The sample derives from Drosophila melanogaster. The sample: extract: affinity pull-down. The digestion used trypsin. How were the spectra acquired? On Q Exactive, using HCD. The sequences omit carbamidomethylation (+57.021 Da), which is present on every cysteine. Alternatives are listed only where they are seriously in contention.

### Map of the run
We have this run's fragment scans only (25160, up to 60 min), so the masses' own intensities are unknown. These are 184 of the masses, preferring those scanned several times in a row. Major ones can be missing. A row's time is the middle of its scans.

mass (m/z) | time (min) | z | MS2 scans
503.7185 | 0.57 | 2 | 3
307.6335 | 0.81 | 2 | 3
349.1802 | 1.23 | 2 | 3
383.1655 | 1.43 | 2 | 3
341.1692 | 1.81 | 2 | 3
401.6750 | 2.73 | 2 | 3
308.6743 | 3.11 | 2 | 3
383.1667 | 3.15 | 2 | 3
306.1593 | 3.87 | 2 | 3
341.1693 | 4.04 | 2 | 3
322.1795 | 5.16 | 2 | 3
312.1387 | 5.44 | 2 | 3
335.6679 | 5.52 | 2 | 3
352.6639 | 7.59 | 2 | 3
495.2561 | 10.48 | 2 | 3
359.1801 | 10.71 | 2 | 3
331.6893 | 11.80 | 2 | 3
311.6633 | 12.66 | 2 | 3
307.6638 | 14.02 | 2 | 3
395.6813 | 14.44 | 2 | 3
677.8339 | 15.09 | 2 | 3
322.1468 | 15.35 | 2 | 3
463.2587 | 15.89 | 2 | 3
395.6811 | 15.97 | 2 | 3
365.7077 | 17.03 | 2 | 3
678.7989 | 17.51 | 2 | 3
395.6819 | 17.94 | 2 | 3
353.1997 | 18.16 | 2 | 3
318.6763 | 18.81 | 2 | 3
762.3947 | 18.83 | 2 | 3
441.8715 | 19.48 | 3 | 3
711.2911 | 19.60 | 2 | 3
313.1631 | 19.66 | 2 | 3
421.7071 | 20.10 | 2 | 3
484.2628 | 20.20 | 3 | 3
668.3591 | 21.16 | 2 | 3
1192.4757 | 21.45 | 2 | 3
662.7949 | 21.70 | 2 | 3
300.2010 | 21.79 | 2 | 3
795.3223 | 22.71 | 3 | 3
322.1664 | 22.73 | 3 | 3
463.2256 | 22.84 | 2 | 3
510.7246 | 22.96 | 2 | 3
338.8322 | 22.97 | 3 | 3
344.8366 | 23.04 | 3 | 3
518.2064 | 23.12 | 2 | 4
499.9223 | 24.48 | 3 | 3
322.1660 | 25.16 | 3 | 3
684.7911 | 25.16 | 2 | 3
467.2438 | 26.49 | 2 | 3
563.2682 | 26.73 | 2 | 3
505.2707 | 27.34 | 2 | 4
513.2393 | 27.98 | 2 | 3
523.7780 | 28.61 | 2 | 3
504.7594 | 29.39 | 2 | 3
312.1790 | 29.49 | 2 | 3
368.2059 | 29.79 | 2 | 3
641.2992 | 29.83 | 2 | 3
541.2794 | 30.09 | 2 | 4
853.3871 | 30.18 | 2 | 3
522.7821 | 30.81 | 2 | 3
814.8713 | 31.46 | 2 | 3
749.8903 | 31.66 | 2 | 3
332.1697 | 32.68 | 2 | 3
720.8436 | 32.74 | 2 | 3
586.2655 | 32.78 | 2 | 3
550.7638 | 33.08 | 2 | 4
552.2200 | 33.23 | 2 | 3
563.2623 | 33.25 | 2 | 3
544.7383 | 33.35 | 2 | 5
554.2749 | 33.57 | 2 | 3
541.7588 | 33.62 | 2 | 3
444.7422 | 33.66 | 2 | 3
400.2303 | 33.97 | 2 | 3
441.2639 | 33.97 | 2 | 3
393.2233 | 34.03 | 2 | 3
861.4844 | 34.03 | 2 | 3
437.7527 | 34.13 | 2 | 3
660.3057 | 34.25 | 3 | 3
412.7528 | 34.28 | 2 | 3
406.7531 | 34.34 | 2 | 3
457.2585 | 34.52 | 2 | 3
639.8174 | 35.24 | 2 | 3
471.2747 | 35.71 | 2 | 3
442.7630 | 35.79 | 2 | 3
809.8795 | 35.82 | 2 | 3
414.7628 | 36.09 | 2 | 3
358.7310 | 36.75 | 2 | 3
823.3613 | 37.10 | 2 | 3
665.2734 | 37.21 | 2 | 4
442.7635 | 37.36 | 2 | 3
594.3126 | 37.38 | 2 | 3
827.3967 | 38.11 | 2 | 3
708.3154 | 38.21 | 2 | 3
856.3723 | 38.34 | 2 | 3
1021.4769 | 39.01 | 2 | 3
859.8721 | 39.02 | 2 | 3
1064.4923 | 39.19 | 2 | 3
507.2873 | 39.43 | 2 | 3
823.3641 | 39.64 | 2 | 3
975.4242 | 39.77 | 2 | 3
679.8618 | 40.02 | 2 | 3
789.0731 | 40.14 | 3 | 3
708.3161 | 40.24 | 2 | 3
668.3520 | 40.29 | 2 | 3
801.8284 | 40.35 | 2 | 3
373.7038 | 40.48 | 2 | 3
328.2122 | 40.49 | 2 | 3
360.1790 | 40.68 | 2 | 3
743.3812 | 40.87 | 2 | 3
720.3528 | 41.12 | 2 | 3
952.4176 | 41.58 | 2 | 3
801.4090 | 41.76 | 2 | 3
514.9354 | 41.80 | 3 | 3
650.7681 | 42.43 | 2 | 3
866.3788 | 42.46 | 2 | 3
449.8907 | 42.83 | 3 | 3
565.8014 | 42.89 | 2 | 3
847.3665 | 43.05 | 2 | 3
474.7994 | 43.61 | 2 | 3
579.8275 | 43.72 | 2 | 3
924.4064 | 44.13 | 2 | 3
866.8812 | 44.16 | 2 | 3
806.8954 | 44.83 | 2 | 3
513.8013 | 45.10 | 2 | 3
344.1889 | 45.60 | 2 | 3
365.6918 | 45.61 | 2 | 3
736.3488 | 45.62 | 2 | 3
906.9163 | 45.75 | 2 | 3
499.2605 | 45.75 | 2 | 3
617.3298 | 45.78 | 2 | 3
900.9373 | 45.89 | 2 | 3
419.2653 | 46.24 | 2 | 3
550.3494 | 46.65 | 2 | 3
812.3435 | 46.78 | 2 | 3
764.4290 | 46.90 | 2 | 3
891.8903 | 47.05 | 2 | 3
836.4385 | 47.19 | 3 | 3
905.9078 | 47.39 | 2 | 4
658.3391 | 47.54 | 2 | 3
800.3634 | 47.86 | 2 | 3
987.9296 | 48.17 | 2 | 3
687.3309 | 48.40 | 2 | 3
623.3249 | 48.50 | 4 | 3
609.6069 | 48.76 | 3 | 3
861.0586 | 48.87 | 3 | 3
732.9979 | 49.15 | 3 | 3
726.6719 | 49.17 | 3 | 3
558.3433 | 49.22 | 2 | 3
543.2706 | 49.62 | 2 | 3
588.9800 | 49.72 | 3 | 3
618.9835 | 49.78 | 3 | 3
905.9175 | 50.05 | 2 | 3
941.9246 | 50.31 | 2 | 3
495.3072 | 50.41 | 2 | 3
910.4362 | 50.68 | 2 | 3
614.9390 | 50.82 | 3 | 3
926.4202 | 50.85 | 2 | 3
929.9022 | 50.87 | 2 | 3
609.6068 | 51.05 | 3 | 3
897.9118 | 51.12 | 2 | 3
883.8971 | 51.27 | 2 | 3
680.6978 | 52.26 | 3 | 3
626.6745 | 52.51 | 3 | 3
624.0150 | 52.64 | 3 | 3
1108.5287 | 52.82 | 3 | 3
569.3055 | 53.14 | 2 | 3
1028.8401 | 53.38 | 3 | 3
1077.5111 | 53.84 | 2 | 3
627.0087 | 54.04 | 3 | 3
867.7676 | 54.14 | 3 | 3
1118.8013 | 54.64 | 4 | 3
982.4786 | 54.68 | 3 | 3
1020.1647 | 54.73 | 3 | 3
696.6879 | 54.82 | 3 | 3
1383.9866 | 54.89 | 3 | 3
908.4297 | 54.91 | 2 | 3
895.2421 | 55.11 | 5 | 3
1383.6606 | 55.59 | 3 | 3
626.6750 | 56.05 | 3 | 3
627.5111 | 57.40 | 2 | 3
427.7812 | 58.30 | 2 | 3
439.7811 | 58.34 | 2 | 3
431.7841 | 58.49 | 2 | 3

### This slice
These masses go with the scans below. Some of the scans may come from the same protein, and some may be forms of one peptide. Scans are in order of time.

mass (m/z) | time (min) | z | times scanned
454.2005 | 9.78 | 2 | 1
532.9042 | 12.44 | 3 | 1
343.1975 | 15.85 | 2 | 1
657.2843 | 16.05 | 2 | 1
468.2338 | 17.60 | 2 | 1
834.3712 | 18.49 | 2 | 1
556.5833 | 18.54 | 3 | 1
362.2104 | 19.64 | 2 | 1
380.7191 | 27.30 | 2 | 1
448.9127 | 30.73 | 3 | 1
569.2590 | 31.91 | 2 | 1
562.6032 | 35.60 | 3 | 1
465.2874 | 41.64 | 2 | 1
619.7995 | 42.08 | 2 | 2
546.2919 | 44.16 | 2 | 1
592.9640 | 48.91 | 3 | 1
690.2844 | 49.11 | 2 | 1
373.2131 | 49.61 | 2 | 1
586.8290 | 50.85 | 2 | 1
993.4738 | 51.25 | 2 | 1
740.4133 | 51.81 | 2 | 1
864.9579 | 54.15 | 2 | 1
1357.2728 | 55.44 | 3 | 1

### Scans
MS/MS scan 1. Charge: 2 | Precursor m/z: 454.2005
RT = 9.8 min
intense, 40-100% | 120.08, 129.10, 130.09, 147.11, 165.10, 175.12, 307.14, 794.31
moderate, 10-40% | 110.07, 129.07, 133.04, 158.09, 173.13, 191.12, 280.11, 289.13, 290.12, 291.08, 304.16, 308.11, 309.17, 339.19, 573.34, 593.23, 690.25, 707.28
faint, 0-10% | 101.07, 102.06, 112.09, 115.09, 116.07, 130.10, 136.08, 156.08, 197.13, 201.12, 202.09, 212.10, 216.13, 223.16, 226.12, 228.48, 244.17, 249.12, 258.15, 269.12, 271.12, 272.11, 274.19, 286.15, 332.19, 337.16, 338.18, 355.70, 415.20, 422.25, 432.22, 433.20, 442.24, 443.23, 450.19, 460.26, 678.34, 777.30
Fragment matches:
immonium E: 102.06
immonium R-NH3: 112.09
immonium C(cam): 133.04
y(1)-NH3: 158.09
a(2): 173.13
y(1): 175.12
b(2): 201.12
y(2)-H2O: 286.15
y(2): 304.16
y(3)-H2O: 415.20
y(3): 433.20
y(4): 593.23
y(5)-NH3: 690.25
y(5): 707.28
y(6): 794.31
Sequence: ISNCEER
Chance of being right: 99%
Other contenders: none close
Protein: Mushroom-body expressed, isoform K (mub, M9NEH9)

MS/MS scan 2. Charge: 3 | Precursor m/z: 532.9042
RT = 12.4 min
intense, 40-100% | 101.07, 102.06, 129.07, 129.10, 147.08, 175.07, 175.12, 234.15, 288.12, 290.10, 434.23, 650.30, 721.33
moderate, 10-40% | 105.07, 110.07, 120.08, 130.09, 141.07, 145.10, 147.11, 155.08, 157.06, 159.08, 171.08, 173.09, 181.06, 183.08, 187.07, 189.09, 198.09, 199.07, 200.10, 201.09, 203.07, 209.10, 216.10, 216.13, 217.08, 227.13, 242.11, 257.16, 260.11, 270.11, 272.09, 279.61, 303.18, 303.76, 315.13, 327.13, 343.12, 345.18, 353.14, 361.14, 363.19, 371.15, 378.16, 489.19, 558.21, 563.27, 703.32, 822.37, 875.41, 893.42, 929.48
Fragment matches:
immonium Q: 101.07
immonium E: 102.06
y(1)-H2O: 129.10
y(1)-NH3: 130.09
internal AS-H2O: 141.07
a(2): 147.08
y(1): 147.11
b(2)-H2O: 157.06
internal AS: 159.08
y(3)-H2O++: 173.09
b(2): 175.07
internal EA-H2O: 183.08
internal DA: 187.07
internal SE-CO: 189.09
internal QS-H2O: 198.09
internal SE-H2O: 199.07
internal AQ: 200.10
internal EA: 201.09
internal SD: 203.07
y(4)-NH3++: 209.10
internal QS: 216.10
y(2)-H2O: 216.13
internal SE: 217.08
y(2): 234.15
internal ASE-H2O: 270.11
b(3)-H2O: 272.09
internal ASE: 288.12
b(3): 290.10
internal DAQ: 315.13
b(4)-H2O: 343.12
y(3)-H2O: 345.18
b(4): 361.14
y(3): 363.19
y(4): 434.23
b(5): 489.19
b(6)-H2O: 558.21
y(5): 563.27
y(6): 650.30
y(7): 721.33
y(9)-H2O: 875.41
y(9): 893.42
Sequence: SSDAQSQATASEAESK
Chance of being right: 99%
Other contenders: none close
Protein: Opsin Rh1 (ninaE, P06002)

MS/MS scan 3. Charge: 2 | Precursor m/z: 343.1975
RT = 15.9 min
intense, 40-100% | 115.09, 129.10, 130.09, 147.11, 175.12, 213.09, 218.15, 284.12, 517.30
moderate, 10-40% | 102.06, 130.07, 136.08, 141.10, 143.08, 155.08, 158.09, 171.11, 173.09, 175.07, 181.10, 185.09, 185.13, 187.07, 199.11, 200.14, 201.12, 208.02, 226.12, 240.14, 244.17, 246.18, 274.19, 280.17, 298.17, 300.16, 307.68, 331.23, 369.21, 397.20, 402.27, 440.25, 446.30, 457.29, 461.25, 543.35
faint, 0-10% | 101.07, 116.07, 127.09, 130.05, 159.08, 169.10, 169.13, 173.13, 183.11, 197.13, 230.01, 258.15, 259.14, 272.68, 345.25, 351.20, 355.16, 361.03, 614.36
Fragment matches:
y(1)-H2O: 129.10
y(1)-NH3: 130.09
a(2): 141.10
y(1): 147.11
b(2): 169.10
y(2)-H2O: 200.14
y(2)-NH3: 201.12
y(2): 218.15
b(3): 284.12
internal DAL: 300.16
y(6)++: 307.68
y(3): 331.23
b(4): 355.16
y(4): 402.27
y(5): 517.30
y(6): 614.36
Sequence: APDALAK
Chance of being right: 99%
Other contenders: none close
Protein: Cytoplasmic aconitate hydratase (C7LA95)

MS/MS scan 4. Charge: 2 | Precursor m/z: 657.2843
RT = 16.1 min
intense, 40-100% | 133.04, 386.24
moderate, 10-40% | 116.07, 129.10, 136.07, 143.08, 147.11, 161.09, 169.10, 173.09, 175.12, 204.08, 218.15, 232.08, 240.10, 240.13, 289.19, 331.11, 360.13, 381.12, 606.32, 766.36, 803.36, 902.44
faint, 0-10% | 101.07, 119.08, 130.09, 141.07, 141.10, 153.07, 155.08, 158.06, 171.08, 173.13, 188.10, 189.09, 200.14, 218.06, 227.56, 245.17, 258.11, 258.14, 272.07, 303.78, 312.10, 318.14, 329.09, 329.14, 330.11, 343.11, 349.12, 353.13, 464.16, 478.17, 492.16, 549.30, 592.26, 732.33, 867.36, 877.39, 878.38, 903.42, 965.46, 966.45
Fragment matches:
immonium Q: 101.07
y(1)-H2O: 129.10
y(1)-NH3: 130.09
immonium C(cam): 133.04
immonium Y: 136.07
y(1): 147.11
a(2): 161.09
b(2)-H2O: 171.08
b(2): 189.09
y(2)-H2O: 200.14
y(2): 218.15
internal PAA: 240.13
y(3): 289.19
internal GYP: 318.14
b(3)-H2O: 331.11
b(3): 349.12
internal CAQ: 360.13
internal CGY: 381.12
y(4): 386.24
internal CGYP: 478.17
y(5): 549.30
y(6): 606.32
y(7): 766.36
y(8)-NH3: 877.39
y(9): 965.46
Sequence: STCAQCGYPAAK
Chance of being right: 99%
Other contenders: none close
Protein: Large ribosomal subunit protein eL37A (RpL37-1, Q9VXX8)

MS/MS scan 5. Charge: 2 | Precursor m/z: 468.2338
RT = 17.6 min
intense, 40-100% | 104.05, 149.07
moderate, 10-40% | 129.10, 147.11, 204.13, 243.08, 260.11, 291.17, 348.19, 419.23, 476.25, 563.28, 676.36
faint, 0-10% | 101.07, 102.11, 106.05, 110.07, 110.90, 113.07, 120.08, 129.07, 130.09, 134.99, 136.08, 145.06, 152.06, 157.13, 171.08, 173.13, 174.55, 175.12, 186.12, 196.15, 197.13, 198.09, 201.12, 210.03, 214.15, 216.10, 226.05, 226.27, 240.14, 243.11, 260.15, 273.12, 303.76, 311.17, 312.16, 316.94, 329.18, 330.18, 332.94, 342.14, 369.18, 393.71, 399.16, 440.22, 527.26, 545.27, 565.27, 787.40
Fragment matches:
immonium Q: 101.07
immonium M: 104.05
internal GA: 129.07
y(1)-H2O: 129.10
y(1)-NH3: 130.09
internal SG: 145.06
y(1): 147.11
internal IS-CO: 173.13
y(2)-H2O: 186.12
internal SGA-H2O: 198.09
internal IS: 201.12
y(2): 204.13
internal SGA: 216.10
b(2)-NH3: 243.08
b(2): 260.11
internal SGAG: 273.12
y(3): 291.17
internal QIS-H2O: 311.17
internal QIS: 329.18
y(4)-H2O: 330.18
y(4): 348.19
y(9)-H2O++: 393.71
y(5): 419.23
y(6): 476.25
y(7)-H2O: 545.27
y(7): 563.28
y(8): 676.36
y(9)-NH3: 787.40
Sequence: MQISGAGSGK
Chance of being right: 99%
Other contenders: none close
Protein: Mitochondrial 2-oxoglutarate/malate carrier protein (Dmel\CG1907, Q9VAJ9)

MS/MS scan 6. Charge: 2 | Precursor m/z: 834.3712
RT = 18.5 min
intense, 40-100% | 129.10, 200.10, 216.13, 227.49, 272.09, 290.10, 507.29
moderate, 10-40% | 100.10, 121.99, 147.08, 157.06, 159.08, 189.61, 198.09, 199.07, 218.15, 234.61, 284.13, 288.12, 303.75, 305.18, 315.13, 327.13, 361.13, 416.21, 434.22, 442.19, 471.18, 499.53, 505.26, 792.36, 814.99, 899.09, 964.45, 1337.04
Relative to scan 2, the neutral mass is about 71.04 Da heavier. The peaks in common include scan 2's b(3) and b(4). Moved by the same mass: scan 2's y(1) to 218.15 (y(2) here), y(2) to 305.18 (y(3) here), y(3) to 434.22 (y(4) here), y(4) to 505.26 (y(5) here), y(7) to 792.36 (y(8) here).
Fragment matches:
a(2): 147.08
b(2)-H2O: 157.06
y(2): 218.15
b(3)-H2O: 272.09
internal ASE: 288.12
b(3): 290.10
y(3): 305.18
internal DAQ: 315.13
b(4): 361.13
y(4)-H2O: 416.21
y(4): 434.22
b(5)-H2O: 471.18
y(5): 505.26
y(8): 792.36
y(10): 964.45
Sequence: SSDAQSQATASEAESKA
Chance of being right: 99%
Other contenders: none close
Protein: Opsin Rh1 (ninaE, P06002)

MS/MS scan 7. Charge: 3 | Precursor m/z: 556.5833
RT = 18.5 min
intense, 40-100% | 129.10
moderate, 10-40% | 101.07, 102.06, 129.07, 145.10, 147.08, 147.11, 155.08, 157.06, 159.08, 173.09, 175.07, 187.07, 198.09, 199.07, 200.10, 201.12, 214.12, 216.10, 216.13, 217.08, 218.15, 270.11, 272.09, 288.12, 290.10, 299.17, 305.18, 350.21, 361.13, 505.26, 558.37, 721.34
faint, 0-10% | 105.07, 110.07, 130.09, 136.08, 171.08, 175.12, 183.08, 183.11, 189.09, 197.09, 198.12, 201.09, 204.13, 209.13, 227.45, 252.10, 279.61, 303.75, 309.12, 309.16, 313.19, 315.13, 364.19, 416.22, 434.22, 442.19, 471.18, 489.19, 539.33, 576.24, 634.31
Same neutral mass as scan 6, at another charge and at about the same time. Recurring here: that scan's b(3), b(4), y(2), y(3), y(4) and y(5).
Fragment matches:
immonium Q: 101.07
immonium E: 102.06
a(2): 147.08
b(2)-H2O: 157.06
b(2): 175.07
y(2)-NH3: 201.12
y(2): 218.15
internal ASE-H2O: 270.11
b(3)-H2O: 272.09
internal ASE: 288.12
b(3): 290.10
y(3): 305.18
internal DAQ: 315.13
b(4): 361.13
y(4)-H2O: 416.22
y(4): 434.22
b(5)-H2O: 471.18
b(5): 489.19
y(5): 505.26
y(6): 634.31
y(7): 721.34
Sequence: SSDAQSQATASEAESKA
Chance of being right: 99%
Other contenders: none close
Protein: Opsin Rh1 (ninaE, P06002)

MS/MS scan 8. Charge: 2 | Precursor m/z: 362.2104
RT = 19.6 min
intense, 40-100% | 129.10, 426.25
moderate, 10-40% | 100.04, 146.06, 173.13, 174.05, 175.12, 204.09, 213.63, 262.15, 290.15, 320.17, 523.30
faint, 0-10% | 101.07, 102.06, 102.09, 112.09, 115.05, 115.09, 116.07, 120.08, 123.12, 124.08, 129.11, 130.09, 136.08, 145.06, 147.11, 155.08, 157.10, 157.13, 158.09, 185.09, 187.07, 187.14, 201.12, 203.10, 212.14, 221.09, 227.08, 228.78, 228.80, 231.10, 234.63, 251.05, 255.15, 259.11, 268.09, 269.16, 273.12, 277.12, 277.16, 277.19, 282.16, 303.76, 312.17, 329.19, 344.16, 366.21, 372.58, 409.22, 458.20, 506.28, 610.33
Fragment matches:
immonium R-NH3: 112.09
immonium R: 129.11
y(1)-NH3: 158.09
a(2): 173.13
y(1): 175.12
b(2): 201.12
y(4)++: 213.63
y(2)-NH3: 255.15
y(5)++: 262.15
y(3)-NH3: 312.17
y(3): 329.19
y(4)-NH3: 409.22
y(4): 426.25
y(5): 523.30
y(6): 610.33
Sequence: ISPPGPR
Chance of being right: 95%
Other contenders: none close
Protein: GH08937p (ND-24, Q7JYN2)

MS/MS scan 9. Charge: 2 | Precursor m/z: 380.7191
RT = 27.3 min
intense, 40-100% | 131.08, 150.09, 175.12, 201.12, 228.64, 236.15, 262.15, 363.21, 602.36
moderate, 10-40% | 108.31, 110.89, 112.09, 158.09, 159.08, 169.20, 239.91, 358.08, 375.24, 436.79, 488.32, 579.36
Fragment matches:
immonium R-NH3: 112.09
a(2): 131.08
y(1)-NH3: 158.09
b(2): 159.08
y(1): 175.12
internal IS: 201.12
y(4)-NH3++: 236.15
y(3): 375.24
y(4): 488.32
y(5): 602.36
Sequence: SANISLR
Chance of being right: 95%
Other contenders: none close
Protein: Homer, isoform E (homer, Q0E8S7)

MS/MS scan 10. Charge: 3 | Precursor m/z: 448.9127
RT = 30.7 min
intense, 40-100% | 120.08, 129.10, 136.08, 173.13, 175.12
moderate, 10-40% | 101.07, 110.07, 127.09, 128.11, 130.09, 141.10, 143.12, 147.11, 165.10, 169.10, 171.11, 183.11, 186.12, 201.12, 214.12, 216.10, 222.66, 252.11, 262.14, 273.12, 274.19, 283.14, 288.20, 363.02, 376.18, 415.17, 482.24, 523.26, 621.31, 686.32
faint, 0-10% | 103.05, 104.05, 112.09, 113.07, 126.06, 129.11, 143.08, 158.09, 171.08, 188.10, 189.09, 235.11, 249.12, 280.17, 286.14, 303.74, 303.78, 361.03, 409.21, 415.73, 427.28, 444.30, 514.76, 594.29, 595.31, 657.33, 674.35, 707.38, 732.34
Fragment matches:
immonium R-NH3: 112.09
immonium R: 129.11
y(1)-NH3: 158.09
a(2): 173.13
y(1): 175.12
b(2)-H2O: 183.11
b(2): 201.12
y(3)++: 222.66
y(4)++: 280.17
y(7)++: 415.73
y(3)-NH3: 427.28
y(3): 444.30
y(9)-NH3++: 514.76
y(5)-NH3: 657.33
y(5): 674.35
Sequence: VTVNTGVDDIRR
Chance of being right: 99%
Other contenders: none close
Protein: Scavenger receptor class B member 1 (emp, Q8IGY0)

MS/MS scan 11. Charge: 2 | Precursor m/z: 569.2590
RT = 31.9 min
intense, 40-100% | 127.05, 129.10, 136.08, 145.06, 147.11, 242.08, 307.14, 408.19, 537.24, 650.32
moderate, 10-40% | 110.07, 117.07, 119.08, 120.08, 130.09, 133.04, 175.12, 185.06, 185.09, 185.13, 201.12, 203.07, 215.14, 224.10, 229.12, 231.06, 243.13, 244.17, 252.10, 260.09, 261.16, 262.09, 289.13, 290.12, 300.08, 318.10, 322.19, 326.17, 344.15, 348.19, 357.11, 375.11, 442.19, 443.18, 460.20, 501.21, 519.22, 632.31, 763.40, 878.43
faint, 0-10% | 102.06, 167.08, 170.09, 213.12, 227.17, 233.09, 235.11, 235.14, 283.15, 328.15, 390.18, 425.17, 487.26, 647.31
Fragment matches:
immonium E: 102.06
a(2): 117.07
b(2)-H2O: 127.05
y(1)-H2O: 129.10
y(1)-NH3: 130.09
immonium C(cam): 133.04
b(2): 145.06
y(1): 147.11
internal SD-H2O: 185.06
internal DI-CO: 201.12
internal SD: 203.07
internal LE-CO: 215.14
internal IL: 227.17
internal DI: 229.12
internal DD: 231.06
b(3)-H2O: 242.08
internal LE: 243.13
b(3): 260.09
internal TC: 262.09
y(2)-H2O: 289.13
y(2)-NH3: 290.12
internal SDD-H2O: 300.08
y(2): 307.14
internal SDD: 318.10
internal DDI: 344.15
b(4)-H2O: 357.11
b(4): 375.11
y(3)-H2O: 390.18
y(3): 408.19
y(4)-H2O: 519.22
y(4): 537.24
y(5)-H2O: 632.31
y(5): 650.32
y(6): 763.40
y(7): 878.43
Sequence: GSDDILETCK
Chance of being right: 99%
Other contenders: none close
Protein: GH08937p (ND-24, Q7JYN2)

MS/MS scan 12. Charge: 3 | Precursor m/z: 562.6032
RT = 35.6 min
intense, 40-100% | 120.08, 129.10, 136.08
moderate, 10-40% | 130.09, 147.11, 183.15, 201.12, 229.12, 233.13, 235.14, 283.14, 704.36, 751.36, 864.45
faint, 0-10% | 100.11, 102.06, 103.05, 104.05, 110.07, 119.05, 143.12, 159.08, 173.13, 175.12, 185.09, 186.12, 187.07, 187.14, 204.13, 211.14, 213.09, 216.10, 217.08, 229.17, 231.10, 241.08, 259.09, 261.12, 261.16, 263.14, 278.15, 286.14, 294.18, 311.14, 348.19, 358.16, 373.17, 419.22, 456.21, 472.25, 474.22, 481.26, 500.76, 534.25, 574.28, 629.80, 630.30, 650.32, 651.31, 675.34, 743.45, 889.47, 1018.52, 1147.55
Fragment matches:
immonium E: 102.06
immonium F: 120.08
y(1)-H2O: 129.10
y(1)-NH3: 130.09
immonium Y: 136.08
y(1): 147.11
internal AS: 159.08
y(2)-H2O: 186.12
internal EG: 187.07
internal VE-CO: 201.12
y(2): 204.13
internal ASG: 216.10
internal VE: 229.12
internal EE-CO: 231.10
internal YV-CO: 235.14
internal EE-H2O: 241.08
internal EE: 259.09
y(3): 261.16
internal YV: 263.14
a(2): 283.14
internal GLD: 286.14
b(2): 311.14
y(4): 348.19
internal VEE: 358.16
y(5): 419.22
y(11)-H2O++: 500.76
y(6): 534.25
y(12)++: 574.28
y(13)-H2O++: 629.80
y(13)-H2O++ M+1: 630.30
y(8): 704.36
y(10): 889.47
y(11): 1018.52
y(12): 1147.55
Sequence: FYVEEEGKGLDASGGK
Chance of being right: 99%
Other contenders: none close
Protein: Phosphoglycerate kinase (Pgk, Q01604)

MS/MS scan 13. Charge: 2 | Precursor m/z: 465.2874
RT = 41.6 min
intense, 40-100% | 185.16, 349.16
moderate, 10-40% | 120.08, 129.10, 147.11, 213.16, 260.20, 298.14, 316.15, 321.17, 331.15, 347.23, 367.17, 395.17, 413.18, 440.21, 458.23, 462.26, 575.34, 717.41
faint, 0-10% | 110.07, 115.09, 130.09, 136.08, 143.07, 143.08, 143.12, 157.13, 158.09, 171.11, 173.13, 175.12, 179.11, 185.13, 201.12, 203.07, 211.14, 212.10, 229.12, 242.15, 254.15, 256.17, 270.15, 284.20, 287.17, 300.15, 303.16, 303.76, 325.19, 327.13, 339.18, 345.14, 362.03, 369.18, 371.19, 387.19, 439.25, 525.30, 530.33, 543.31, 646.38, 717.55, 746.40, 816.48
Fragment matches:
y(1)-H2O: 129.10
y(1)-NH3: 130.09
y(1): 147.11
a(2): 185.16
b(2): 213.16
internal VAA: 242.15
internal AAL: 256.17
y(2): 260.20
b(3): 284.20
internal LDS-H2O: 298.14
internal ALD: 300.15
internal LDS: 316.15
y(3): 347.23
internal AALD: 371.19
internal ALDS: 387.19
y(4): 462.26
y(5): 575.34
y(6): 646.38
y(7): 717.41
y(8): 816.48
Sequence: IVAALDSIK
Chance of being right: 99%
Other contenders: none close
Protein: Phosphoglycerate kinase (Pgk, Q01604)

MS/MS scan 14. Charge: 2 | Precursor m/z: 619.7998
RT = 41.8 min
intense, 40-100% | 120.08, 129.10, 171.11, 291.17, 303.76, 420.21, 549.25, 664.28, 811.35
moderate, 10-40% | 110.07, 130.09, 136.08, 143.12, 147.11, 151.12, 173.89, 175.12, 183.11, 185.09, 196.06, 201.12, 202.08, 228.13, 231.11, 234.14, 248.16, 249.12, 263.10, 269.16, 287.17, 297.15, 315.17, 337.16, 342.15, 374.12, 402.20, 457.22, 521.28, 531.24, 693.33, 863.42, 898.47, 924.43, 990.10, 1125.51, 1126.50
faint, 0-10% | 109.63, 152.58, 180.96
Fragment matches:
immonium F: 120.08
y(1)-H2O: 129.10
y(1)-NH3: 130.09
a(2): 143.12
y(1): 147.11
b(2): 171.11
internal SL-H2O: 183.11
internal SL: 201.12
internal GGS: 202.08
b(3): 228.13
y(2): 234.14
internal FD: 263.10
a(4): 287.17
y(3): 291.17
b(4)-H2O: 297.15
b(4): 315.17
internal DEE: 374.12
y(4)-H2O: 402.20
y(4): 420.21
y(5)-H2O: 531.24
y(5): 549.25
y(6): 664.28
y(7): 811.35
y(8): 924.43
y(11): 1125.51
Sequence: IGGSLFDEEGSK
Chance of being right: 99%
Other contenders: none close
Protein: Phosphoglycerate kinase (Pgk, Q01604)

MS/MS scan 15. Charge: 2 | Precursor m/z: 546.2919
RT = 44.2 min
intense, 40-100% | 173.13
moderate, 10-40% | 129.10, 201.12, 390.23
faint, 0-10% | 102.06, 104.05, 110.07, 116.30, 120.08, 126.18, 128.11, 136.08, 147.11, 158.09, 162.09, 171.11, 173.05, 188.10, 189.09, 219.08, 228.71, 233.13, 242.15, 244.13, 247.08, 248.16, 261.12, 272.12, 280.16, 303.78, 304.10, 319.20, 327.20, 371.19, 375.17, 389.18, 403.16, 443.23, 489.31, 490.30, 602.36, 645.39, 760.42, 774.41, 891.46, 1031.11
Fragment matches:
immonium M: 104.05
y(1)-H2O: 129.10
y(1): 147.11
internal VA: 171.11
internal DG: 173.05
a(2): 173.13
b(2): 201.12
internal MD-CO: 219.08
internal VAA: 242.15
internal AAT: 244.13
internal MD: 247.08
y(2): 248.16
internal DGV: 272.12
internal MDG: 304.10
y(3): 319.20
internal GVVA: 327.20
internal DGVV: 371.19
y(4): 390.23
internal MDGV: 403.16
y(5): 489.31
y(7): 645.39
y(8): 760.42
y(9): 891.46
Sequence: SIMDGVVAATK
Chance of being right: 99%
Other contenders: none close
Protein: Phosphoglycerate kinase (Pgk, Q01604)

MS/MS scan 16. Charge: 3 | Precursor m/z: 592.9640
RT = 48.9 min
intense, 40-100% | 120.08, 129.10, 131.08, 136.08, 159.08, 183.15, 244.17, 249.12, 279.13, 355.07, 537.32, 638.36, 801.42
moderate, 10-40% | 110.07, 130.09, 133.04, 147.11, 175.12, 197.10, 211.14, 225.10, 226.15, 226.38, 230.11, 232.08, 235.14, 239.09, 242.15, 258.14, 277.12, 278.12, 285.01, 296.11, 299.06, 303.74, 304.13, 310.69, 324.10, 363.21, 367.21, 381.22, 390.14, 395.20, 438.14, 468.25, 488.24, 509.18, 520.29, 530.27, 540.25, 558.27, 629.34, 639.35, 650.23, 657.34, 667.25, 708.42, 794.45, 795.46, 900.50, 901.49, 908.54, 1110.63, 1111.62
Fragment matches:
immonium H: 110.07
y(1)-H2O: 129.10
y(1)-NH3: 130.09
a(2): 131.08
immonium C(cam): 133.04
immonium Y: 136.08
y(1): 147.11
b(2): 159.08
y(2)-H2O: 226.15
b(3): 230.11
y(2): 244.17
internal GIS: 258.14
y(3)-H2O: 363.21
y(3): 381.22
b(4): 390.14
internal GISH: 395.20
internal CYN: 438.14
y(4): 468.25
internal ACYN: 509.18
y(6): 638.36
b(6)-NH3: 650.23
b(6): 667.25
y(7): 801.42
y(8): 900.50
y(10): 1110.63
Sequence: SAACYNPIVYGISHPK
Chance of being right: 99%
Other contenders: none close
Protein: Opsin Rh1 (ninaE, P06002)

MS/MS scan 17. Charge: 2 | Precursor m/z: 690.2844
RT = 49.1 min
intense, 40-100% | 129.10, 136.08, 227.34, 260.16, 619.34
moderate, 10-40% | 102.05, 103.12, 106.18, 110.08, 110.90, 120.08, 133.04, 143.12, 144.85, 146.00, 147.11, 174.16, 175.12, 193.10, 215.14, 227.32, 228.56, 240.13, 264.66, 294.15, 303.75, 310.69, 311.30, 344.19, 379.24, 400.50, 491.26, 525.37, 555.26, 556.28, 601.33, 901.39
Fragment matches: none
Sequence: not identified

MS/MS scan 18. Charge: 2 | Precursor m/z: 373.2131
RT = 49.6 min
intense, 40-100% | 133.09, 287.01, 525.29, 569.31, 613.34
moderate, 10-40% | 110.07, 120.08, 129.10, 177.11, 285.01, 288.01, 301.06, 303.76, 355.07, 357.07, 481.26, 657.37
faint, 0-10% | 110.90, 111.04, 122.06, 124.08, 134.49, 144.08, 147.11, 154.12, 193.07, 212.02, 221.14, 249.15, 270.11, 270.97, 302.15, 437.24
Fragment matches: none
Sequence: no confident match

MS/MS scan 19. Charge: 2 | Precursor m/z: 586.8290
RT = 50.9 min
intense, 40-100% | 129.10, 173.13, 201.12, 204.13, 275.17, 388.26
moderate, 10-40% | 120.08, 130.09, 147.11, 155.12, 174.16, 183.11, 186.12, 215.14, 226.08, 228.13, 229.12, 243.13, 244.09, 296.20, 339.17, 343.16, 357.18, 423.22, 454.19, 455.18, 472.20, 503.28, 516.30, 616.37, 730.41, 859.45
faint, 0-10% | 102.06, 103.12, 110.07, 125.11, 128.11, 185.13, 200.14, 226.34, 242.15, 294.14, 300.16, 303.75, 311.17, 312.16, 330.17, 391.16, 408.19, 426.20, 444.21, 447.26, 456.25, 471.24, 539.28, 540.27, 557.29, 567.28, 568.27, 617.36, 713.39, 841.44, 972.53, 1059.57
Fragment matches:
immonium E: 102.06
y(1)-H2O: 129.10
y(1)-NH3: 130.09
y(1): 147.11
a(2): 173.13
b(2)-H2O: 183.11
internal LA: 185.13
y(2)-H2O: 186.12
internal NL-CO: 200.14
b(2): 201.12
y(2): 204.13
internal IE-CO: 215.14
internal EN-H2O: 226.08
internal NL: 228.13
internal LD: 229.12
internal LAG: 242.15
internal IE: 243.13
internal EN: 244.09
y(3): 275.17
b(3)-H2O: 296.20
internal DLA: 300.16
internal SIE-H2O: 312.16
internal SIE: 330.17
internal IEN-H2O: 339.17
internal NLD: 343.16
internal IEN: 357.18
y(4): 388.26
internal SIEN: 444.21
internal NLDL: 456.25
internal ENLD: 472.20
y(5): 503.28
b(5)-H2O: 539.28
b(5)-NH3: 540.27
b(5): 557.29
y(6): 616.37
y(7)-NH3: 713.39
y(7): 730.41
y(8)-H2O: 841.44
y(8): 859.45
y(9): 972.53
y(10): 1059.57
Sequence: LSIENLDLAGK
Chance of being right: 99%
Other contenders: none close
Protein: Phosphoglycerate kinase (Pgk, Q01604)

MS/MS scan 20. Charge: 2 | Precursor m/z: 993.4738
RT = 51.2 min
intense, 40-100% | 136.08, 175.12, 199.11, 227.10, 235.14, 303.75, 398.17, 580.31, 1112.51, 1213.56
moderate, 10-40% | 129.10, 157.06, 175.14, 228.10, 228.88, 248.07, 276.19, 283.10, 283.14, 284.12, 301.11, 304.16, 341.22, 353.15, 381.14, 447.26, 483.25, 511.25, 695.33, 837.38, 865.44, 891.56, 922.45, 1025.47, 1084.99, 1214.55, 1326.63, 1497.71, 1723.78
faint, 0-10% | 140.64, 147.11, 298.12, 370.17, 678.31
Fragment matches:
immonium Y: 136.08
y(1): 175.12
internal PE-CO: 199.11
internal PE: 227.10
a(2): 235.14
internal SC: 248.07
internal EGN-H2O: 283.10
internal PEG: 284.12
internal EGN: 301.11
y(2): 304.16
internal PEGN: 398.17
internal PEGNL: 511.25
y(4): 580.31
y(5)-NH3: 678.31
y(5): 695.33
y(7): 865.44
y(8): 1025.47
y(9): 1112.51
y(10): 1213.56
y(11): 1326.63
y(13): 1497.71
y(15): 1723.78
Sequence: YVPEGNLTSCGIDYLER
Chance of being right: 90%
Other contenders: none close
Protein: Opsin Rh1 (ninaE, P06002)

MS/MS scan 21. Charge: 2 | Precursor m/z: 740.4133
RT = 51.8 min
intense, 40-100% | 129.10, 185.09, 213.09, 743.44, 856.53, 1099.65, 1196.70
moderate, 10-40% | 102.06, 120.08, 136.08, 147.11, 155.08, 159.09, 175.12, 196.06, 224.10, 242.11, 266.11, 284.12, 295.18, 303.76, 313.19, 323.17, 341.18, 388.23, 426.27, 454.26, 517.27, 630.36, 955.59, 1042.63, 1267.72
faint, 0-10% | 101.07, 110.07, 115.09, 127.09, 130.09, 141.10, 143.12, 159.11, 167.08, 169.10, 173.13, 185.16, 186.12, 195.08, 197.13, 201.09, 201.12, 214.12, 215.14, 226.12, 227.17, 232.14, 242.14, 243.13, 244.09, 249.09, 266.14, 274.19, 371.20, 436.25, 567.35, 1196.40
Fragment matches:
immonium E: 102.06
internal PG-CO: 127.09
internal PA-CO: 141.10
internal PG: 155.08
internal PA: 169.10
y(1): 175.12
a(2): 185.09
internal NV-CO: 186.12
b(2)-H2O: 195.08
b(2): 213.09
internal NV: 214.12
internal LE-CO: 215.14
internal PGS-H2O: 224.10
internal APG: 226.12
internal IL: 227.17
internal PGS: 242.11
internal LE: 243.13
internal EN: 244.09
b(3)-H2O: 266.11
y(2): 274.19
b(3): 284.12
internal PAPG: 323.17
internal PGSV: 341.18
y(3)-NH3: 371.20
y(3): 388.23
internal PGSVI: 454.26
y(4): 517.27
internal PGSVIL: 567.35
y(5): 630.36
y(6): 743.44
y(7): 856.53
y(8): 955.59
y(9): 1042.63
y(10): 1099.65
y(11): 1196.70
y(12): 1267.72
Sequence: DPAPGSVILLENVR
Chance of being right: 99%
Other contenders: none close
Protein: Phosphoglycerate kinase (Pgk, Q01604)

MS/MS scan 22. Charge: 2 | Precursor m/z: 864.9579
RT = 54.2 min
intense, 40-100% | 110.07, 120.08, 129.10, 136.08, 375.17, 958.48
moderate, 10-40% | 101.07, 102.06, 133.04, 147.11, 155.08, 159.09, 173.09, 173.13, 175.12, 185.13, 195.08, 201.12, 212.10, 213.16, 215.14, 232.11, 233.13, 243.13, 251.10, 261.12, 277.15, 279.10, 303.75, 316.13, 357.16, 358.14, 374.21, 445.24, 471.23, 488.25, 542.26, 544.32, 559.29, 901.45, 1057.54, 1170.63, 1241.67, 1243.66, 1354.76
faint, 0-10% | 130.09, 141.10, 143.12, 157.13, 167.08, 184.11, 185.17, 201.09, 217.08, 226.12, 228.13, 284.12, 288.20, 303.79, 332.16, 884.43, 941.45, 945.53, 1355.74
Fragment matches:
immonium Q: 101.07
immonium E: 102.06
immonium Y: 136.08
internal GP: 155.08
internal LA-CO: 157.13
y(1): 175.12
a(2): 184.11
internal LA: 185.13
internal LV-CO: 185.17
b(2)-NH3: 195.08
b(2): 212.10
internal LV: 213.16
internal PY-CO: 233.13
internal PY: 261.12
internal YL: 277.15
y(2): 288.20
b(3)-H2O: 357.16
b(3)-NH3: 358.14
internal PYL: 374.21
b(3): 375.17
internal PYLA: 445.24
b(4)-NH3: 471.23
b(4): 488.25
b(5)-NH3: 542.26
y(4): 544.32
b(5): 559.29
y(7)-NH3: 884.43
y(7): 901.45
y(8)-NH3: 941.45
y(8): 958.48
y(9): 1057.54
y(10): 1170.63
y(11): 1241.67
y(12): 1354.76
Sequence: NPYLALVGPMEQQLR
Chance of being right: 99%
Other contenders: none close
Protein: Heat shock protein 23 (Hsp23, P02516)

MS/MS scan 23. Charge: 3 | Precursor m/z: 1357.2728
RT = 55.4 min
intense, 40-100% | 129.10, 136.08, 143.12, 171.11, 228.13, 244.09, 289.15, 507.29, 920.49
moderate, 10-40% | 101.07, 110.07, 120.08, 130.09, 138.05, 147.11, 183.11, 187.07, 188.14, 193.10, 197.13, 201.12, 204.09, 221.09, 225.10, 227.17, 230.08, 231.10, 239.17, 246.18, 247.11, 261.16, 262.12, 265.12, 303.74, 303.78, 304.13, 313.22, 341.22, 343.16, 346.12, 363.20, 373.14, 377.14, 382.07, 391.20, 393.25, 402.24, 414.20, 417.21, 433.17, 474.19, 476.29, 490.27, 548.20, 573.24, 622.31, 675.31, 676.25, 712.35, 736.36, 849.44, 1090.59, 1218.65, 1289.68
Fragment matches: none
Sequence: no confident match

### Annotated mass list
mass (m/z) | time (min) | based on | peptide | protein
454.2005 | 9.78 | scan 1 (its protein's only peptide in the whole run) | ISNCEER | mub (rests on one peptide)
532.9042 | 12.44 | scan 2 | SSDAQSQATASEAESK | ninaE
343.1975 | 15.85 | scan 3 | APDALAK | Cytoplasmic aconitate hydratase (C7LA95)
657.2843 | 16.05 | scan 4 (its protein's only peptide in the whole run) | STCAQCGYPAAK | RpL37-1 (rests on one peptide)
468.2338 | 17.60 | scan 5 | MQISGAGSGK | Mitochondrial 2-oxoglutarate/malate carrier protein (Q9VAJ9)
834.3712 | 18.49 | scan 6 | SSDAQSQATASEAESKA | ninaE
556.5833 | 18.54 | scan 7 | SSDAQSQATASEAESKA | ninaE
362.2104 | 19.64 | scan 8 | ISPPGPR | ND-24
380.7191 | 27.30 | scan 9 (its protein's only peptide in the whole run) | SANISLR | homer (rests on one peptide)
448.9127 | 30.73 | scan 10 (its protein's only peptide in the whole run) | VTVNTGVDDIRR | emp (rests on one peptide)
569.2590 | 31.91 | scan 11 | GSDDILETCK | ND-24
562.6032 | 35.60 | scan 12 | FYVEEEGKGLDASGGK | Pgk
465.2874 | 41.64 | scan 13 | IVAALDSIK | Pgk
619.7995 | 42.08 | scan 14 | IGGSLFDEEGSK | Pgk
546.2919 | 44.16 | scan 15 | SIMDGVVAATK | Pgk
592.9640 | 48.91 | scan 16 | SAACYNPIVYGISHPK | ninaE
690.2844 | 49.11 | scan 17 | unassigned | -
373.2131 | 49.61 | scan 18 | unassigned | -
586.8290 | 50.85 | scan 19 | LSIENLDLAGK | Pgk
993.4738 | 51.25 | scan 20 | YVPEGNLTSCGIDYLER | ninaE
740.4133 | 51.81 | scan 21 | DPAPGSVILLENVR | Pgk
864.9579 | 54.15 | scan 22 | NPYLALVGPMEQQLR | Hsp23
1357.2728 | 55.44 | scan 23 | unassigned | -

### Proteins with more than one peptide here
- Scans 2, 6, 7, 16 and 20: 4 peptides of Opsin Rh1 (ninaE, P06002). These scans cover residues 191-207, 320-335 and 357-373 of its 373 residues.
- Scans 8 and 11: 2 peptides of GH08937p (ND-24, Q7JYN2). These scans cover residues 164-173 and 233-239 of its 269 residues.
- Scans 12, 13, 14, 15, 19 and 21: 6 peptides of Phosphoglycerate kinase (Pgk, Q01604). These scans cover residues 6-16, 39-47, 108-137, 251-262 and 352-362 of its 415 residues.